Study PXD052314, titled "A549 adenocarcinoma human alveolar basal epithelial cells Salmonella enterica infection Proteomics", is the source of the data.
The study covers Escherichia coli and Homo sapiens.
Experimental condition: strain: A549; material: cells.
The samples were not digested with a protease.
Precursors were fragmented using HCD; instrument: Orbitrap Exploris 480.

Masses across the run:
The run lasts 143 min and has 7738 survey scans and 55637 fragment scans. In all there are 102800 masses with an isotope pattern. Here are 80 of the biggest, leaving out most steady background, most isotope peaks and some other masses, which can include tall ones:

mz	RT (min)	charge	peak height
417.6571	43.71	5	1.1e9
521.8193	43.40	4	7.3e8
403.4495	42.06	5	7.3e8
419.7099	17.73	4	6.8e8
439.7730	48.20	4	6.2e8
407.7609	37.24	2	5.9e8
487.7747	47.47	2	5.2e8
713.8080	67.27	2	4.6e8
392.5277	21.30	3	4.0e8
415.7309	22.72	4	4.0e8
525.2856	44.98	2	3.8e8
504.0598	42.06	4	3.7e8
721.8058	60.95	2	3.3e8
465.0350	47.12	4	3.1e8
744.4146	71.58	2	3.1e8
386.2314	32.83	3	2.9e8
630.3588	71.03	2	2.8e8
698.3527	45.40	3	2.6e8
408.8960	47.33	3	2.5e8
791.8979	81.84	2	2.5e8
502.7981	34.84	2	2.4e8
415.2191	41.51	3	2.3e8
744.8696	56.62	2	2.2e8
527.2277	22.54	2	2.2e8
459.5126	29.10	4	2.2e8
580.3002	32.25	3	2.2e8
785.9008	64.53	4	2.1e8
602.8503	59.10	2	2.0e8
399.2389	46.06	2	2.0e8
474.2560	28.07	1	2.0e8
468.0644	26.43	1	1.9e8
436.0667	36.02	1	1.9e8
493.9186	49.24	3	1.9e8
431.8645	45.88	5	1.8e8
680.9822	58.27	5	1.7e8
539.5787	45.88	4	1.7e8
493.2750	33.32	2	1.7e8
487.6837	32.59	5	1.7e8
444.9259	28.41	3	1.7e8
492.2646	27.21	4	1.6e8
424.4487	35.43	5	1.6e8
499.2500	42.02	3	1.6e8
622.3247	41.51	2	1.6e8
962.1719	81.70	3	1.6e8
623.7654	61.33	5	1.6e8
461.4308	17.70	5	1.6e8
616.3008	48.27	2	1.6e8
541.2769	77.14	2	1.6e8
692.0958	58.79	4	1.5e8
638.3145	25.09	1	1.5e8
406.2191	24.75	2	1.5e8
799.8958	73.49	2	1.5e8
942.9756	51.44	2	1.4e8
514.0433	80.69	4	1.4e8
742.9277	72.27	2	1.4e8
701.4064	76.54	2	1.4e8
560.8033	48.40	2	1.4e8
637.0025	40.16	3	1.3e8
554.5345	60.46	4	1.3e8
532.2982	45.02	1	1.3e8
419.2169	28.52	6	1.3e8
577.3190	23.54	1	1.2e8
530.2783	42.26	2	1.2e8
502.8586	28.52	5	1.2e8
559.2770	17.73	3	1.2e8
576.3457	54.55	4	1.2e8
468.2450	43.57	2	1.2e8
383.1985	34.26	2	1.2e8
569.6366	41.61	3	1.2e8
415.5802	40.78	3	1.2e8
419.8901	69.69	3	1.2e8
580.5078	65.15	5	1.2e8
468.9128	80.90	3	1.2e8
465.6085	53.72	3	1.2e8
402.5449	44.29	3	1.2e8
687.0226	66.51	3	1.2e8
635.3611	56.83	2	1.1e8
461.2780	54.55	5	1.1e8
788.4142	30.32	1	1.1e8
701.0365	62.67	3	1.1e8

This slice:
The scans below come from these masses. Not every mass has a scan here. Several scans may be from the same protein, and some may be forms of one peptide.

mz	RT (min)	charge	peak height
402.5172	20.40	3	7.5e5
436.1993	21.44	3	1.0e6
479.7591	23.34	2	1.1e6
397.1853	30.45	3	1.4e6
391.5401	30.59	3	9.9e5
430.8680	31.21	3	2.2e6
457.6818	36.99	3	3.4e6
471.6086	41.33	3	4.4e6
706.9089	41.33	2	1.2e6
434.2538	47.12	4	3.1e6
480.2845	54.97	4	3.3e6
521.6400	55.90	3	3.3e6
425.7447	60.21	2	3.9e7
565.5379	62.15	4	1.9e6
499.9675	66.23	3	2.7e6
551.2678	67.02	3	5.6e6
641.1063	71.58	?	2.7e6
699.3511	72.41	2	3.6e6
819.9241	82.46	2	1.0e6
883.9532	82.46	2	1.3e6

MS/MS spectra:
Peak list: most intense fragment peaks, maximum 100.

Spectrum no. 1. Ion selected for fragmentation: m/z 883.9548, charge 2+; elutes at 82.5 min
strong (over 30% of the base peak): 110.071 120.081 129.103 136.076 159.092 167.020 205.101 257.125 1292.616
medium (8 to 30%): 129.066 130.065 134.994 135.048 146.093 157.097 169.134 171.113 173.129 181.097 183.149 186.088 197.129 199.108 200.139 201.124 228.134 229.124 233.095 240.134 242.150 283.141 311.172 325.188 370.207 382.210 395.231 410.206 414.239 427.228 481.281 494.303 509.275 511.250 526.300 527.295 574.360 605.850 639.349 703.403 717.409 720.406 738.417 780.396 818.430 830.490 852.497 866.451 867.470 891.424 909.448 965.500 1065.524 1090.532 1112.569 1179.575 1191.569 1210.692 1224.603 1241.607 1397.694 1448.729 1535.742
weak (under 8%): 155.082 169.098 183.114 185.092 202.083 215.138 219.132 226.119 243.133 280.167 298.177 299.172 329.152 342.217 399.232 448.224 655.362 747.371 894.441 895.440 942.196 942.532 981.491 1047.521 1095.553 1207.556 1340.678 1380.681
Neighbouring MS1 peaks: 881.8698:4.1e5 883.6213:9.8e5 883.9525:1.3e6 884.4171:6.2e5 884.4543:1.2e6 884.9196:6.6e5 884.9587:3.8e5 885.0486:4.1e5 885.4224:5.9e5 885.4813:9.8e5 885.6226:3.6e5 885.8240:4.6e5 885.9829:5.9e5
Proposed peptides:
1) AGQLGVEFFDEKLNSL 99%
Source protein: Serine/threonine-protein phosphatase 2A 65 kDa regulatory subunit A alpha isoform (PPP2R1A, P30153) (or a close relative)
Peak labels: 120.081 Imm-F, 129.066 b2, 201.124 y2-H2O, 219.132 y2, 257.125 b3, 299.172 internal GQL, 342.217 a4, 370.207 b4, 410.206 b5-NH3, 427.228 b5, 509.275 b6-NH3, 526.300 b6, 574.360 y5, 703.403 y6, 747.371 y13-NH3(2+), 818.430 y7, 965.500 y8, 1095.553 y9-NH3, 1112.569 y9, 1241.607 y10, 1340.678 y11, 1380.681 y12-NH3, 1397.694 y12

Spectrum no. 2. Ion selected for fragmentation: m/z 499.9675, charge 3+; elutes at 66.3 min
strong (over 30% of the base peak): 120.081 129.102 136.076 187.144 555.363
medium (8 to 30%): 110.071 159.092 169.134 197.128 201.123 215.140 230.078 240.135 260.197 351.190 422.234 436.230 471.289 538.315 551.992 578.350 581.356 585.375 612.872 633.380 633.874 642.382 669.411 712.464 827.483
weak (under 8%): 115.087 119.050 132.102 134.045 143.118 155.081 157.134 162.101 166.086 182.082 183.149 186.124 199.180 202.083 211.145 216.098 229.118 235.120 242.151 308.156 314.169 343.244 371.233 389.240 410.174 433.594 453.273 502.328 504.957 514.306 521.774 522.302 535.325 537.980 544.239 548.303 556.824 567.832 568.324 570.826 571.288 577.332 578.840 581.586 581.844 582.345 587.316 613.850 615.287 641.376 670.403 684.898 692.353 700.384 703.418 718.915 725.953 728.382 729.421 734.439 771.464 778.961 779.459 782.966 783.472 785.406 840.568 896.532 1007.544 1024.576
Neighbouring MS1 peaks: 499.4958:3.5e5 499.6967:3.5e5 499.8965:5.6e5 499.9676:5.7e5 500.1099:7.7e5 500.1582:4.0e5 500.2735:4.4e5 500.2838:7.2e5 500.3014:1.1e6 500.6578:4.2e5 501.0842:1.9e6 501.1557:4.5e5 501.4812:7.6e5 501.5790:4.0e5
Proposed peptides:
1) TLQSEVKPILEKL 99%
Source protein: Serine/threonine-protein phosphatase 2A 65 kDa regulatory subunit A alpha isoform (PPP2R1A, P30153)
Peak labels: 132.102 y1, 187.144 a2, 197.128 b2-H2O, 215.140 b2, 260.197 y2, 371.233 y3-H2O, 389.240 y3, 453.273 internal PILE, 502.328 y4, 578.350 y10(2+), 633.380 y11-H2O(2+), 633.874 y11-NH3(2+), 642.382 y11(2+), 712.464 y6

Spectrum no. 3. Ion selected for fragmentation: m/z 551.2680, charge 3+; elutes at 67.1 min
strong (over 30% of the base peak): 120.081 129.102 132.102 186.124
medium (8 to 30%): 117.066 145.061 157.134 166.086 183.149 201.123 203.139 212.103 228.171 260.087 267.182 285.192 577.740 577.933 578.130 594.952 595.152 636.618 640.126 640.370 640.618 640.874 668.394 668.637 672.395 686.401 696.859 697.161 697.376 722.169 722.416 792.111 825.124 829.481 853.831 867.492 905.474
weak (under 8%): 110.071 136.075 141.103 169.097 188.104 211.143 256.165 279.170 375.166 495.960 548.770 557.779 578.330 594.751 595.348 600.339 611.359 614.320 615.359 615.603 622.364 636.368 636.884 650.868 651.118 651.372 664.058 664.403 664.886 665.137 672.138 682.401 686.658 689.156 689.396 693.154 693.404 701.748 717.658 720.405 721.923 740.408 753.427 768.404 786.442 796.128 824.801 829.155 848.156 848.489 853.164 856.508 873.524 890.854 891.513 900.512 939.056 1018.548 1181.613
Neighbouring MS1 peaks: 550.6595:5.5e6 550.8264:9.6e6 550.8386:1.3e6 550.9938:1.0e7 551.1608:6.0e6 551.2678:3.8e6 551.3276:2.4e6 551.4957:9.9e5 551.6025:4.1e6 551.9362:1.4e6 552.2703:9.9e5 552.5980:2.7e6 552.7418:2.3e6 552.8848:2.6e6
Proposed peptides:
1) SGDPNYLHRMTTLF 99%
Source protein: Serine/threonine-protein phosphatase 2A 65 kDa regulatory subunit A alpha isoform (PPP2R1A, P30153)
Peak labels: 110.071 Imm-H, 117.066 a2, 120.081 Imm-F, 136.075 Imm-Y, 145.061 b2, 166.086 y1, 260.087 b3, 279.170 y2, 696.859 y11(2+), 768.404 y6, 905.474 y7, 1018.548 y8, 1181.613 y9

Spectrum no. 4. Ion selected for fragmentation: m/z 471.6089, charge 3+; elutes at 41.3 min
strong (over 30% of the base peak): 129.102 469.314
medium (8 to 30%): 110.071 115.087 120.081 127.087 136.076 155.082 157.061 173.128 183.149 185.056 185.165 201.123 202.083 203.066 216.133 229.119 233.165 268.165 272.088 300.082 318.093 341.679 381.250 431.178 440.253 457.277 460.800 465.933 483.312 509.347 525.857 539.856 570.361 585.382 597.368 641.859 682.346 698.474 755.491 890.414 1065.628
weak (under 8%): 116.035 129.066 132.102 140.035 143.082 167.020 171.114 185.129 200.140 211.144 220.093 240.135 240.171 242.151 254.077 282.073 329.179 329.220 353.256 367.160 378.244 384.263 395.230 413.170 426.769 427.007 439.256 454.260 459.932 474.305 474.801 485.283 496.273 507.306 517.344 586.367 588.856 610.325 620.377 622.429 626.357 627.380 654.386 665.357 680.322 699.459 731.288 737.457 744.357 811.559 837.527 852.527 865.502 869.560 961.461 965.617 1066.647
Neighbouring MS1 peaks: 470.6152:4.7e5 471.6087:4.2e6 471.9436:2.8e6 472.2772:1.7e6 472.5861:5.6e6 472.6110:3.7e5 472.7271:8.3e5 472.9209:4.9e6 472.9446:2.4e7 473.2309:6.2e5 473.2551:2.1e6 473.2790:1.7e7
Proposed peptides:
1) KSLQKIGPILDNS 99%
Source protein: Serine/threonine-protein phosphatase 2A 65 kDa regulatory subunit A alpha isoform (PPP2R1A, P30153)
Peak labels: 202.083 y2-H2O, 203.066 y2-NH3, 216.133 b2, 220.093 y2, 268.165 internal IGP, 318.093 y3-NH3, 329.220 b3, 378.244 b7(2+), 381.250 internal IGPI, 426.769 b8(2+), 431.178 y4-NH3, 439.256 internal PILD, 440.253 b4-NH3, 457.277 b4, 465.933 parent-NH3(3+), 474.305 b9-H2O(2+), 474.801 b9-NH3(2+), 483.312 b9(2+), 539.856 b10(2+), 585.382 b5, 588.856 b11-NH3(2+), 597.368 b11(2+), 654.386 b12(2+), 737.457 b7-H2O, 755.491 b7, 852.527 b8, 965.617 b9

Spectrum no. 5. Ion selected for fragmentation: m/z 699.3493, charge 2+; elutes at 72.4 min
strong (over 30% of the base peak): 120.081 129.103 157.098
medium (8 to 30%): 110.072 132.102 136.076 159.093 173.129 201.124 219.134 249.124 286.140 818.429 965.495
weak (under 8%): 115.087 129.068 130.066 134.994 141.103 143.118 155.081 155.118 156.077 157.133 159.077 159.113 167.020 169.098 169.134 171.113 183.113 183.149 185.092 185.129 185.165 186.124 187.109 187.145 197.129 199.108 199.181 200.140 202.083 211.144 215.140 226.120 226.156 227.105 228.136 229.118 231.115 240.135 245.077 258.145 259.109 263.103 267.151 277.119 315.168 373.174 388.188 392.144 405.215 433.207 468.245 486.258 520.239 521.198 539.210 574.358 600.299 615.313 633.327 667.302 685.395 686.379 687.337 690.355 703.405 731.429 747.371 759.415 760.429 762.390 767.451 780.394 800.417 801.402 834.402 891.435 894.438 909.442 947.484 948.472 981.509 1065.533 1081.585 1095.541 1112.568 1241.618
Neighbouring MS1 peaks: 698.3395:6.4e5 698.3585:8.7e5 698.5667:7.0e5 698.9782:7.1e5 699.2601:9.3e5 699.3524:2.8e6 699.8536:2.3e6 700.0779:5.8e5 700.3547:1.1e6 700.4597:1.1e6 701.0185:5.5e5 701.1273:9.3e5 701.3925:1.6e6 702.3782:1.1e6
Against scan 1, this peptide measures about 369.21 Da lighter. Recurring here: scan 1's y2, y5, y6, y7, y8, y9 and y10.
Proposed peptides:
1) GVEFFDEKLNSL 99%
Source protein: Serine/threonine-protein phosphatase 2A 65 kDa regulatory subunit A alpha isoform (PPP2R1A, P30153) (or a close relative)
Peak labels: 120.081 Imm-F, 129.103 a2, 132.102 y1, 157.098 b2, 200.140 internal LN-CO, 201.124 y2-H2O, 202.083 internal NS, 219.134 y2, 228.136 internal LN, 229.118 internal VE, 245.077 internal DE, 249.124 internal EF-CO, 258.145 a3, 259.109 internal EF-H2O, 263.103 internal FD, 277.119 internal EF, 286.140 b3, 315.168 y3-H2O, 373.174 internal DEK, 392.144 internal FDE, 405.215 a4, 433.207 b4, 486.258 internal DEKL, 520.239 internal FDEK, 574.358 y5, 685.395 y6-H2O, 686.379 y6-NH3, 690.355 parent-H2O(2+), 703.405 y6, 800.417 y7-H2O, 801.402 y7-NH3, 818.429 y7, 947.484 y8-H2O, 948.472 y8-NH3, 965.495 y8, 1065.533 b9, 1095.541 y9-NH3, 1112.568 y9, 1241.618 y10

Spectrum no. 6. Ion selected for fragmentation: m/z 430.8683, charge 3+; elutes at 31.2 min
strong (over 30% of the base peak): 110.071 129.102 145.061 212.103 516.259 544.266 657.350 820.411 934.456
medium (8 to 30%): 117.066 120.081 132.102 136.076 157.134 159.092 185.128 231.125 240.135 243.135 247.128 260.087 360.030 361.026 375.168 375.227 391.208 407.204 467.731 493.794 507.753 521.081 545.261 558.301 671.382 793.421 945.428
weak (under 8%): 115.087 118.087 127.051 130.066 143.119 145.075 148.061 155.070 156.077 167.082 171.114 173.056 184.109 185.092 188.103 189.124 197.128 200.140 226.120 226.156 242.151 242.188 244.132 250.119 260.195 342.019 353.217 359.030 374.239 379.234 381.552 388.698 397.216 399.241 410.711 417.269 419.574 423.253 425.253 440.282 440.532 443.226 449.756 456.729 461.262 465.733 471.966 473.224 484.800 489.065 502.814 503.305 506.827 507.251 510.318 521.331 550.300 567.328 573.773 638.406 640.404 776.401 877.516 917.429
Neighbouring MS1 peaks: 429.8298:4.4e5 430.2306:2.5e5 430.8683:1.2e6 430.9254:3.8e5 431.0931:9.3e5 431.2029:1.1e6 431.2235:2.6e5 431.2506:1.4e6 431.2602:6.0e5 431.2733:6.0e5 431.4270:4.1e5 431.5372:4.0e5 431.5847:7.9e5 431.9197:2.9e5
Against scan 3, this peptide measures about 361.20 Da lighter. Recurring here: that scan's b2 and b3. Shifted by that mass, divided by the ion's charge: that scan's y6 to 407.204 (y3 here), y7 to 544.266 (y4 here), y8 to 657.350 (y5 here), y9 to 820.411 (y6 here), y11(2+) to 516.259 (y8(2+) here).
Proposed peptides:
1) SGDPNYLHRMT 99%
Source protein: Serine/threonine-protein phosphatase 2A 65 kDa regulatory subunit A alpha isoform (PPP2R1A, P30153)
Peak labels: 110.071 Imm-H, 117.066 a2, 127.051 b2-H2O, 136.076 Imm-Y, 145.061 b2, 260.087 b3, 375.168 internal PNY, 407.204 y3, 410.711 y6(2+), 467.731 y7(2+), 507.251 y8-H2O(2+), 516.259 y8(2+), 544.266 y4, 573.773 y9(2+), 657.350 y5, 820.411 y6, 917.429 y7-NH3, 934.456 y7

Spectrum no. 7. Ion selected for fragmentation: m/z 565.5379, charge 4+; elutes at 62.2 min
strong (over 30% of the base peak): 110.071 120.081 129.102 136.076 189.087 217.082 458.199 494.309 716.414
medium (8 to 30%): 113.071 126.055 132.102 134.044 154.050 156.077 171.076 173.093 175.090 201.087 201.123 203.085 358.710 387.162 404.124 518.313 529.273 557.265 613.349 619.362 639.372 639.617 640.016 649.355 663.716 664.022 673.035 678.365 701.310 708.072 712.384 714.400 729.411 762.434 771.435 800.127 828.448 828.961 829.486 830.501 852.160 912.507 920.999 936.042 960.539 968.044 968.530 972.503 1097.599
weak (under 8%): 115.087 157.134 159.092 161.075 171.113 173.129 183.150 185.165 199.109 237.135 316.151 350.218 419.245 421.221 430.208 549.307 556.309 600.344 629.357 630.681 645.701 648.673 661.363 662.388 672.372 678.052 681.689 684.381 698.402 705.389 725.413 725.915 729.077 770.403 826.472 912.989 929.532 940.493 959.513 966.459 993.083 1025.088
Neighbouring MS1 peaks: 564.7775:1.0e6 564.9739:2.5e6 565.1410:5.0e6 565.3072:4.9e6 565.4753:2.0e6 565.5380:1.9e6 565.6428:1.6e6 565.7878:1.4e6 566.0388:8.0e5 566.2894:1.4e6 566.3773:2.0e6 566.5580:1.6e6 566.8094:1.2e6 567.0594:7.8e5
Proposed peptides:
1) SEVCGQDITTKHMLPTVLRM 99%
Source protein: Serine/threonine-protein phosphatase 2A 65 kDa regulatory subunit A alpha isoform (PPP2R1A, P30153)
Peak labels: 110.071 Imm-H, 189.087 a2, 217.082 b2, 316.151 b3, 358.710 y6(2+), 404.124 internal CGQD, 419.245 y3, 518.313 y4, 549.307 y9(2+), 613.349 y10(2+), 619.362 y5, 648.673 y17(3+), 681.689 y18(3+), 698.402 y6-H2O, 705.389 y12-H2O(2+), 714.400 y12(2+), 716.414 y6, 762.434 y13-NH3(2+), 828.448 y14(2+), 829.486 y7, 920.999 y16(2+), 960.539 y8, 972.503 y17(2+), 1097.599 y9

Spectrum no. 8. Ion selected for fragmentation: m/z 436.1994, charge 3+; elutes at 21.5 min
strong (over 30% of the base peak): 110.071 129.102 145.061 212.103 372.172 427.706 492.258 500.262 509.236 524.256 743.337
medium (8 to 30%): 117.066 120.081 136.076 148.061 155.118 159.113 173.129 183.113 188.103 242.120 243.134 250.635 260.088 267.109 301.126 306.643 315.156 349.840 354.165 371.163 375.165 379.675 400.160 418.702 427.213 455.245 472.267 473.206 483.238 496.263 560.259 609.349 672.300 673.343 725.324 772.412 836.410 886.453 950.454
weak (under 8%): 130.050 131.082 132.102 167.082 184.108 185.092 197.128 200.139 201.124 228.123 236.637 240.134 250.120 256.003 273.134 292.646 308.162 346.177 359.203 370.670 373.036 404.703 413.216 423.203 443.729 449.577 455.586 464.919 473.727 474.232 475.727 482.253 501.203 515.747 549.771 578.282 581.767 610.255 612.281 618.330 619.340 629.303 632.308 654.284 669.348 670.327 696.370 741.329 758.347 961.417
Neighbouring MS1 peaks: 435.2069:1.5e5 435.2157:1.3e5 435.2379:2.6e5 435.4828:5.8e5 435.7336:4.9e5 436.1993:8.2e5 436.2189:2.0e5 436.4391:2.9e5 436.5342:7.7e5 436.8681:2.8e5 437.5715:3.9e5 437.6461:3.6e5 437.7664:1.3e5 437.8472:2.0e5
Compared with scan 6, the neutral mass is about 15.99 Da heavier. The peaks in common include scan 6's b2 and b3. Shifted by that mass, divided by the ion's charge: scan 6's y3 to 423.203, y4 to 560.259, y5 to 673.343, y6 to 836.410, y6(2+) to 418.702.
Proposed peptides:
1) SGDPNYLHRM[+15.9949]T 99%
Source protein: Serine/threonine-protein phosphatase 2A 65 kDa regulatory subunit A alpha isoform (PPP2R1A, P30153)
Peak labels: 110.071 Imm-H, 117.066 a2, 136.076 Imm-Y, 145.061 b2, 212.103 y3(2+), 260.088 b3, 349.840 y8(3+), 359.203 y3-CH4SO, 375.165 internal PNY, 418.702 y6(2+), 423.203 y3, 443.729 y7-CH4SO(2+), 475.727 y7(2+), 492.258 y8-CH4SO(2+), 496.263 y4-CH4SO, 515.747 y8-NH3(2+), 524.256 y8(2+), 549.771 y9-CH4SO(2+), 560.259 y4, 581.767 y9(2+), 609.349 y5-CH4SO, 673.343 y5, 772.412 y6-CH4SO, 836.410 y6, 886.453 y7-CH4SO, 950.454 y7

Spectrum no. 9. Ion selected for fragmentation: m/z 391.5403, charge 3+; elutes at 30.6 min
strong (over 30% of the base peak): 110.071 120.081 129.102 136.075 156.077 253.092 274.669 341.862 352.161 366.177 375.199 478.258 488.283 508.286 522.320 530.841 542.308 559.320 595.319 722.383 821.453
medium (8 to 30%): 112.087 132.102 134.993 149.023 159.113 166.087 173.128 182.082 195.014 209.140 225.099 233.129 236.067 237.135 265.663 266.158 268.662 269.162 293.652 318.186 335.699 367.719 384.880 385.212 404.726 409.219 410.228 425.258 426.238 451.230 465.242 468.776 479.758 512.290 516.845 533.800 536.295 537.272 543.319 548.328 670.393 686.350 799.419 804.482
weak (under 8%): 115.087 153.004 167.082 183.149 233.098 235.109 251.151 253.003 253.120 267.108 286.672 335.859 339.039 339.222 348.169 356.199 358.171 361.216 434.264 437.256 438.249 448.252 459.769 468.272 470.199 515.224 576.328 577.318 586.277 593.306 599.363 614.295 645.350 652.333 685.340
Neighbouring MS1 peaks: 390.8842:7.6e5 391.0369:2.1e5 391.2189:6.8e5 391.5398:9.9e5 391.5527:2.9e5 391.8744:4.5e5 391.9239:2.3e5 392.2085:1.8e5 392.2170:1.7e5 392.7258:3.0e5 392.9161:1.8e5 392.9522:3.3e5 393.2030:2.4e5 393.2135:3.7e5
Proposed peptides:
1) VDHVYAIREA 99%
Source protein: Serine/threonine-protein phosphatase 2A 65 kDa regulatory subunit A alpha isoform (PPP2R1A, P30153) (or a close relative)
Peak labels: 110.071 Imm-H, 112.087 Imm-R-NH3, 136.075 Imm-Y, 352.161 b3, 358.171 y3-NH3, 375.199 y3, 451.230 b4, 479.758 y8(2+), 488.283 y4, 515.224 internal DHVY, 537.272 y9(2+), 559.320 y5, 614.295 b5, 722.383 y6, 821.453 y7
Probable co-eluting peptide: SKRGFSVRSF (3+), giving 166.087 y1, 253.120 y2, 409.219 y3, 508.286 y4, 576.328 b5, 595.319 y5

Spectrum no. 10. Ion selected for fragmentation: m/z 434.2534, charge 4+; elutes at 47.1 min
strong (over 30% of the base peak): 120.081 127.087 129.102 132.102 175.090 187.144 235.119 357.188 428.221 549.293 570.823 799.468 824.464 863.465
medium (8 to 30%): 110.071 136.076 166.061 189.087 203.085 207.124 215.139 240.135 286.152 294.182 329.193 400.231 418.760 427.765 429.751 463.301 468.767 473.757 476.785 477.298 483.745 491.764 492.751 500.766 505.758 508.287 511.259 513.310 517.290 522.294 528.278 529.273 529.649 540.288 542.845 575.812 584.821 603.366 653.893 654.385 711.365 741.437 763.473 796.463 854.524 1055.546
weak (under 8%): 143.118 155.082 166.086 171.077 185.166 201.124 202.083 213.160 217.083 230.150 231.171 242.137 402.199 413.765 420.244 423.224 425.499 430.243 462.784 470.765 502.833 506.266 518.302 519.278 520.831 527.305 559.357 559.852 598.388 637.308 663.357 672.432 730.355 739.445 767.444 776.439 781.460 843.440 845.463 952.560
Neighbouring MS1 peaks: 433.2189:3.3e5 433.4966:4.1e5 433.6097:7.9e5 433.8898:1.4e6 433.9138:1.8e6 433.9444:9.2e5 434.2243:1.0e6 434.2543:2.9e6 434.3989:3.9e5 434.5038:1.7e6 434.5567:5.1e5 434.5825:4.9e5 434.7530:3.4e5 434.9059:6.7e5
Proposed peptides:
1) REAATSNLKKLVEKF 99%
Source protein: Serine/threonine-protein phosphatase 2A 65 kDa regulatory subunit A alpha isoform (PPP2R1A, P30153)
Peak labels: 120.081 Imm-F, 166.086 y1, 286.152 b2, 294.182 y2, 329.193 a3, 357.188 b3, 400.231 a4, 423.224 y3, 428.221 b4, 429.751 parent-H2O(4+), 502.833 y8(2+), 511.259 b5-H2O, 522.294 y4, 529.273 b5, 559.852 y9(2+), 603.366 y10(2+), 653.893 y11(2+), 730.355 b7, 763.473 y6, 776.439 b14-NH3(2+), 843.440 b8

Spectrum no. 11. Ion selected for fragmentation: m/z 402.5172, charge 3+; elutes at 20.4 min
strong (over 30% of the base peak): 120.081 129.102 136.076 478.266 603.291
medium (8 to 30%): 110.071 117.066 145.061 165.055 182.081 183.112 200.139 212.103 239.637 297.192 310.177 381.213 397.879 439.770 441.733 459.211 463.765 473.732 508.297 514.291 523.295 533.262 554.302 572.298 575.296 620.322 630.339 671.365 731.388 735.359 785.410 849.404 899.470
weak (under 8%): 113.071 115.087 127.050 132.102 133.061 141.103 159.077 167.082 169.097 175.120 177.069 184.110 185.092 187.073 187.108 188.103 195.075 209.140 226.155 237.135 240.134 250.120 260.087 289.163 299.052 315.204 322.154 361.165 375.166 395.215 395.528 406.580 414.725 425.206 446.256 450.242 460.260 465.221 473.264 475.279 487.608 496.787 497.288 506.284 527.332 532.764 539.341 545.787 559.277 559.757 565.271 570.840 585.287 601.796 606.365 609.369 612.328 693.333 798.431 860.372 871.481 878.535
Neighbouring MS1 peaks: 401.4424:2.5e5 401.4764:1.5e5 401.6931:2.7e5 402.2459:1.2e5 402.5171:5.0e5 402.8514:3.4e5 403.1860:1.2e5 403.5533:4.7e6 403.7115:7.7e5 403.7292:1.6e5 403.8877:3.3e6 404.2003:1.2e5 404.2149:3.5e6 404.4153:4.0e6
Compared with scan 8, the neutral mass is about 101.05 Da lighter. Shared peaks include that scan's b2 and b3. Moved by the same mass: scan 8's y3 to 322.154 (y2 here), y4 to 459.211 (y3 here), y5 to 572.298 (y4 here), y6 to 735.359 (y5 here), y7 to 849.404 (y6 here).
Proposed peptides:
1) SGDPNYLHRM[+15.9949] 99%
Source protein: Serine/threonine-protein phosphatase 2A 65 kDa regulatory subunit A alpha isoform (PPP2R1A, P30153)
Peak labels: 110.071 Imm-H, 117.066 a2, 127.050 b2-H2O, 136.076 Imm-Y, 145.061 b2, 260.087 b3, 322.154 y2, 375.166 internal PNY, 395.215 y3-CH4SO, 425.206 y6(2+), 441.733 y7-CH4SO(2+), 459.211 y3, 465.221 y7-NH3(2+), 473.732 y7(2+), 508.297 y4-CH4SO, 559.757 y9(2+), 572.298 y4, 671.365 y5-CH4SO, 735.359 y5, 785.410 y6-CH4SO, 849.404 y6

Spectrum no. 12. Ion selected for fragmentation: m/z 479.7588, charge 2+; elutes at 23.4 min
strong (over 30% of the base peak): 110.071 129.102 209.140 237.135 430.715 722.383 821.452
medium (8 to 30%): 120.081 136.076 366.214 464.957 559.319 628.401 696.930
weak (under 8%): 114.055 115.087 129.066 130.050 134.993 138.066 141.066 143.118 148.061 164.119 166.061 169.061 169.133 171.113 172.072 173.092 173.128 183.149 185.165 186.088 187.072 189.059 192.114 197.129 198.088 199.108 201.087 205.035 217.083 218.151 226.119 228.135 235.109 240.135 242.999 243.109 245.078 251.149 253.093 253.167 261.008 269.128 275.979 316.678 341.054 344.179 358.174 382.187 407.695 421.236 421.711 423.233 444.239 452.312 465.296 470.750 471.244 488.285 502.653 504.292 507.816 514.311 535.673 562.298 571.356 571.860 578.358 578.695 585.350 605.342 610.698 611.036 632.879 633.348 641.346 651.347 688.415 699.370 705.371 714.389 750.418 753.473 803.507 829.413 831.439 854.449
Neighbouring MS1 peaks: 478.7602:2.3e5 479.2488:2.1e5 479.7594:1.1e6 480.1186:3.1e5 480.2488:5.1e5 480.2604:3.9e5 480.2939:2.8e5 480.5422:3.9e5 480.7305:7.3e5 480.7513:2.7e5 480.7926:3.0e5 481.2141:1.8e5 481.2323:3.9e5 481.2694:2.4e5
Compared with scan 9, the neutral mass is about 214.10 Da lighter. Shared peaks include that scan's y4, y5, y6 and y7. Shifted by that mass: that scan's b4 to 237.135 (b2 here).
Proposed peptides:
1) HVYAIREA 99%
Source protein: Serine/threonine-protein phosphatase 2A 65 kDa regulatory subunit A alpha isoform (PPP2R1A, P30153) (or a close relative)
Peak labels: 110.071 Imm-H, 136.076 Imm-Y, 201.087 y2-H2O, 209.140 a2, 235.109 internal YA, 237.135 b2, 358.174 y3-NH3, 382.187 b3-H2O, 470.750 parent-H2O(2+), 488.285 y4, 504.292 internal YAIR, 559.319 y5, 722.383 y6, 821.452 y7

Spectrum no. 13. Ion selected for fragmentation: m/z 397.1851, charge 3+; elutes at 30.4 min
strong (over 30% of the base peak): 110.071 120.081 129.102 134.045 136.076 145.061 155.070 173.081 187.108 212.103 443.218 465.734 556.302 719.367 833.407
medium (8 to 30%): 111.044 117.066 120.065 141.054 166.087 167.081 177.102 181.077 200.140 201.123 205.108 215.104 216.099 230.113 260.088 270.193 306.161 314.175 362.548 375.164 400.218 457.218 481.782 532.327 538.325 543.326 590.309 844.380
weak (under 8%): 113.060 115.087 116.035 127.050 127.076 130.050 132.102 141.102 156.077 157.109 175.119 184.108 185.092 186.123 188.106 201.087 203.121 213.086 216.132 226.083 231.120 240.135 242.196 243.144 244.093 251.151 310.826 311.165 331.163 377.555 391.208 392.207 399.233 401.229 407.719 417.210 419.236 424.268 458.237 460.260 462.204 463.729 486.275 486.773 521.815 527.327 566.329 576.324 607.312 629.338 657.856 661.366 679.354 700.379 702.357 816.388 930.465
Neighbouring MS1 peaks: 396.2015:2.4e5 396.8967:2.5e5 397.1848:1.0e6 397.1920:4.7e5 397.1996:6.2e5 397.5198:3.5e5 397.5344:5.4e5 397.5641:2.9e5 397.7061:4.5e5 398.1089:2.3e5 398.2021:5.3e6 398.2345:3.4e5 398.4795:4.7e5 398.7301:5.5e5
Compared with scan 11, this peptide measures about 16.00 Da lighter. Recurring here: scan 11's b2 and b3. Moved by the same mass: that scan's y2 to 306.161, y3 to 443.218, y4 to 556.302, y5 to 719.367, y6 to 833.407.
Proposed peptides:
1) SGDPNYLHRM 99%
Source protein: Serine/threonine-protein phosphatase 2A 65 kDa regulatory subunit A alpha isoform (PPP2R1A, P30153)
Peak labels: 110.071 Imm-H, 117.066 a2, 127.050 b2-H2O, 136.076 Imm-Y, 145.061 b2, 260.088 b3, 306.161 y2, 310.826 y7(3+), 375.164 internal PNY, 417.210 y6(2+), 443.218 y3, 457.218 y7-NH3(2+), 465.734 y7(2+), 556.302 y4, 719.367 y5, 816.388 y6-NH3, 833.407 y6, 930.465 y7

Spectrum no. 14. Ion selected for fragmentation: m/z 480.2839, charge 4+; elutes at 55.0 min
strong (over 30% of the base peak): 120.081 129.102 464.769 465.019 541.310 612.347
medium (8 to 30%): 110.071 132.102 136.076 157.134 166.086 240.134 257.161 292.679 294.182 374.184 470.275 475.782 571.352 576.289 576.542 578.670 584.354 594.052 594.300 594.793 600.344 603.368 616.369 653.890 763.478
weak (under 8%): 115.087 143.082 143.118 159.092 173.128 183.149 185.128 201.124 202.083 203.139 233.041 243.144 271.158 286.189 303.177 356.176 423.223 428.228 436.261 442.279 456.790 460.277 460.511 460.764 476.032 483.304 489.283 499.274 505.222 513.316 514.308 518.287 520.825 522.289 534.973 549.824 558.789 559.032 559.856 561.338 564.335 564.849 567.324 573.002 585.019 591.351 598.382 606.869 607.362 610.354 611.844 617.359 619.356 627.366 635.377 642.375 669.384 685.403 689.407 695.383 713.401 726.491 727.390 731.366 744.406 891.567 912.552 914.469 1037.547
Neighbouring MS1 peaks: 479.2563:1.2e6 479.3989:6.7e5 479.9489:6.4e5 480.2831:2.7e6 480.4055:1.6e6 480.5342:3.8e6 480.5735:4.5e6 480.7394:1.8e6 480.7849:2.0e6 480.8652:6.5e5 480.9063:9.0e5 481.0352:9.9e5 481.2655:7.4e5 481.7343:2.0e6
Relative to scan 10, this peptide measures about 184.12 Da heavier. Shared peaks include that scan's y1, y2, y3, y4, y6, y9(2+), y10(2+) and y11(2+). Shifted by that mass: scan 10's b2 to 470.275 (b4 here), b3 to 541.310 (b5 here), b4 to 612.347 (b6 here), b5 to 713.401 (b7 here), b7 to 914.469 (b9 here).
Proposed peptides:
1) AIREAATSNLKKLVEKF 99%
Source protein: Serine/threonine-protein phosphatase 2A 65 kDa regulatory subunit A alpha isoform (PPP2R1A, P30153)
Peak labels: 120.081 Imm-F, 157.134 a2, 166.086 y1, 185.128 b2, 271.158 b5(2+), 294.182 y2, 423.223 y3, 428.228 internal REAA, 436.261 y11(3+), 442.279 a4, 470.275 b4, 475.782 parent-H2O(4+), 476.032 parent-NH3(4+), 513.316 a5, 522.289 y4, 541.310 b5, 559.856 y9(2+), 578.670 y15(3+), 584.354 a6, 585.019 b16(3+), 603.368 y10(2+), 612.347 b6, 616.369 y16(3+), 617.359 y5-H2O, 635.377 y5, 642.375 b12(2+), 653.890 y11(2+), 685.403 a7, 689.407 y12(2+), 695.383 b7-H2O, 713.401 b7, 763.478 y6, 891.567 y7, 914.469 b9

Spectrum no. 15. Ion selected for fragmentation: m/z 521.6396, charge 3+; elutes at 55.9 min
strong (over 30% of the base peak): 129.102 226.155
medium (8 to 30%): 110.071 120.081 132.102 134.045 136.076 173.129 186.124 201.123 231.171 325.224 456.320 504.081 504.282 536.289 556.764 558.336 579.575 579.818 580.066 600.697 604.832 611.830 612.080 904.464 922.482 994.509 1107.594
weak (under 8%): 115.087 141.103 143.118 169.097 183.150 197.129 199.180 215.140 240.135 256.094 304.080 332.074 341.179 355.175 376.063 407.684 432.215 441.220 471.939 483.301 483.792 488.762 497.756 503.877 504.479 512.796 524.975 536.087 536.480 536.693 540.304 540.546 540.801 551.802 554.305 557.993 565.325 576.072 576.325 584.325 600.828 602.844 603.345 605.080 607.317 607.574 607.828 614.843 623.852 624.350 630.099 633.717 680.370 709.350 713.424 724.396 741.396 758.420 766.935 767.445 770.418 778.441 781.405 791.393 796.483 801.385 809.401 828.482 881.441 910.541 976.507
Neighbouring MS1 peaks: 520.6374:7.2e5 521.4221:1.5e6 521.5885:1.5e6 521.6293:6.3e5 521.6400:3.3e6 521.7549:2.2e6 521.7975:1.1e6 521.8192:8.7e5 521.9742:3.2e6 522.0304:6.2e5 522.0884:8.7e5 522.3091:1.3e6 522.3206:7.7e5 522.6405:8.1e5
Proposed peptides:
1) GKEWAHATIIPKVL 99%
Source protein: Serine/threonine-protein phosphatase 2A 65 kDa regulatory subunit A alpha isoform (PPP2R1A, P30153)
Peak labels: 110.071 Imm-H, 132.102 y1, 169.097 b2-NH3, 186.124 b2, 231.171 y2, 355.175 b6(2+), 432.215 b8-H2O(2+), 441.220 b8(2+), 456.320 y4, 488.762 b9-H2O(2+), 497.756 b9(2+), 554.305 b10(2+), 709.350 b6, 881.441 b8, 976.507 b9-H2O, 994.509 b9, 1107.594 b10

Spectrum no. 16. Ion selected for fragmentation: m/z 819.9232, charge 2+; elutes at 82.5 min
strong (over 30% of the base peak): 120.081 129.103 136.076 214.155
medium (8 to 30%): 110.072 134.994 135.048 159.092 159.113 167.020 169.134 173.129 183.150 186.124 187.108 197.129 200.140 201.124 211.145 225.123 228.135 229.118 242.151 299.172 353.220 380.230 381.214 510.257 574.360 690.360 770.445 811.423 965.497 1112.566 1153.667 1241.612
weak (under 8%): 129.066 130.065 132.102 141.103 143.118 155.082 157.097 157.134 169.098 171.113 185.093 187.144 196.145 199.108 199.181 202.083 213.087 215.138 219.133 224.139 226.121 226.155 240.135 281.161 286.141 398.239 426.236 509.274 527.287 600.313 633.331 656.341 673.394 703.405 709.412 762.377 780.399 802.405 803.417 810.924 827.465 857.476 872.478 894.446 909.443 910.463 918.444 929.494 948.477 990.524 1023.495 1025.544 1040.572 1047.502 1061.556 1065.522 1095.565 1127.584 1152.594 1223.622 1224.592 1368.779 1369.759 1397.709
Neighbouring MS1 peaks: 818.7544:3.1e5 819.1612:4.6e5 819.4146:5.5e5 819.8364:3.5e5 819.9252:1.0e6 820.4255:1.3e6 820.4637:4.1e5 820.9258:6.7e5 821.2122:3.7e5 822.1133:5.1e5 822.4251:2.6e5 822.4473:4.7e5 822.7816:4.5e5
Against scan 1, the neutral mass is about 128.06 Da lighter. Shared peaks include scan 1's y2, y5, y6, y8, y9, y10 and y12. Moved by the same mass: that scan's b4 to 242.151 (b2 here), b5 to 299.172 (b3 here), b6 to 398.239 (b4 here).
Proposed peptides:
1) QLGVEFFDEKLNSL 99%
Source protein: Serine/threonine-protein phosphatase 2A 65 kDa regulatory subunit A alpha isoform (PPP2R1A, P30153) (or a close relative)
Peak labels: 120.081 Imm-F, 132.102 y1, 201.124 y2-H2O, 214.155 a2, 219.133 y2, 224.139 b2-H2O, 225.123 b2-NH3, 242.151 b2, 281.161 b3-H2O, 286.141 internal GVE, 299.172 b3, 380.230 b4-H2O, 381.214 b4-NH3, 398.239 b4, 509.274 b5-H2O, 510.257 b5-NH3, 527.287 b5, 574.360 y5, 656.341 b6-H2O, 703.405 y6, 803.417 b7-H2O, 810.924 parent-H2O(2+), 811.423 parent-NH3(2+), 918.444 b8-H2O, 948.477 y8-NH3, 965.497 y8, 1112.566 y9, 1224.592 y10-NH3, 1241.612 y10, 1397.709 y12

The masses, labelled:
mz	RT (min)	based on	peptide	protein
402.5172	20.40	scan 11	SGDPNYLHRM[+15.9949]	PPP2R1A
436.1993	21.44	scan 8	SGDPNYLHRM[+15.9949]T	PPP2R1A
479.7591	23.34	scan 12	HVYAIREA	PPP2R1A (or a close relative)
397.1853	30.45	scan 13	SGDPNYLHRM	PPP2R1A
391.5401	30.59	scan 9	VDHVYAIREA	PPP2R1A (or a close relative)
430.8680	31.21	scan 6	SGDPNYLHRMT	PPP2R1A
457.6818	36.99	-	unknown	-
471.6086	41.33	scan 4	KSLQKIGPILDNS	PPP2R1A
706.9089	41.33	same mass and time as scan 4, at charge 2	KSLQKIGPILDNS	PPP2R1A
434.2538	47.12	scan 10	REAATSNLKKLVEKF	PPP2R1A
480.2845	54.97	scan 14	AIREAATSNLKKLVEKF	PPP2R1A
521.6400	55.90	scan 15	GKEWAHATIIPKVL	PPP2R1A
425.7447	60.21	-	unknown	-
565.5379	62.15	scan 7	SEVCGQDITTKHMLPTVLRM	PPP2R1A
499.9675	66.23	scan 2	TLQSEVKPILEKL	PPP2R1A
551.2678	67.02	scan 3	SGDPNYLHRMTTLF	PPP2R1A
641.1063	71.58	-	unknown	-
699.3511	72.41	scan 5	GVEFFDEKLNSL	PPP2R1A (or a close relative)
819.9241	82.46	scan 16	QLGVEFFDEKLNSL	PPP2R1A (or a close relative)
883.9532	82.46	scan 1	AGQLGVEFFDEKLNSL	PPP2R1A (or a close relative)

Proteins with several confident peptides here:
- Scans 1, 2, 3, 4, 5, 6, 7, 8, 9, 10, 11, 12, 13, 14, 15 and 16: 14 peptides of Serine/threonine-protein phosphatase 2A 65 kDa regulatory subunit A alpha isoform (PPP2R1A, P30153). These scans cover residues 431-446, 452-487, 490-503, 509-528 and 542-567 of its 589 residues. 5 of the peptides could also come from a close relative.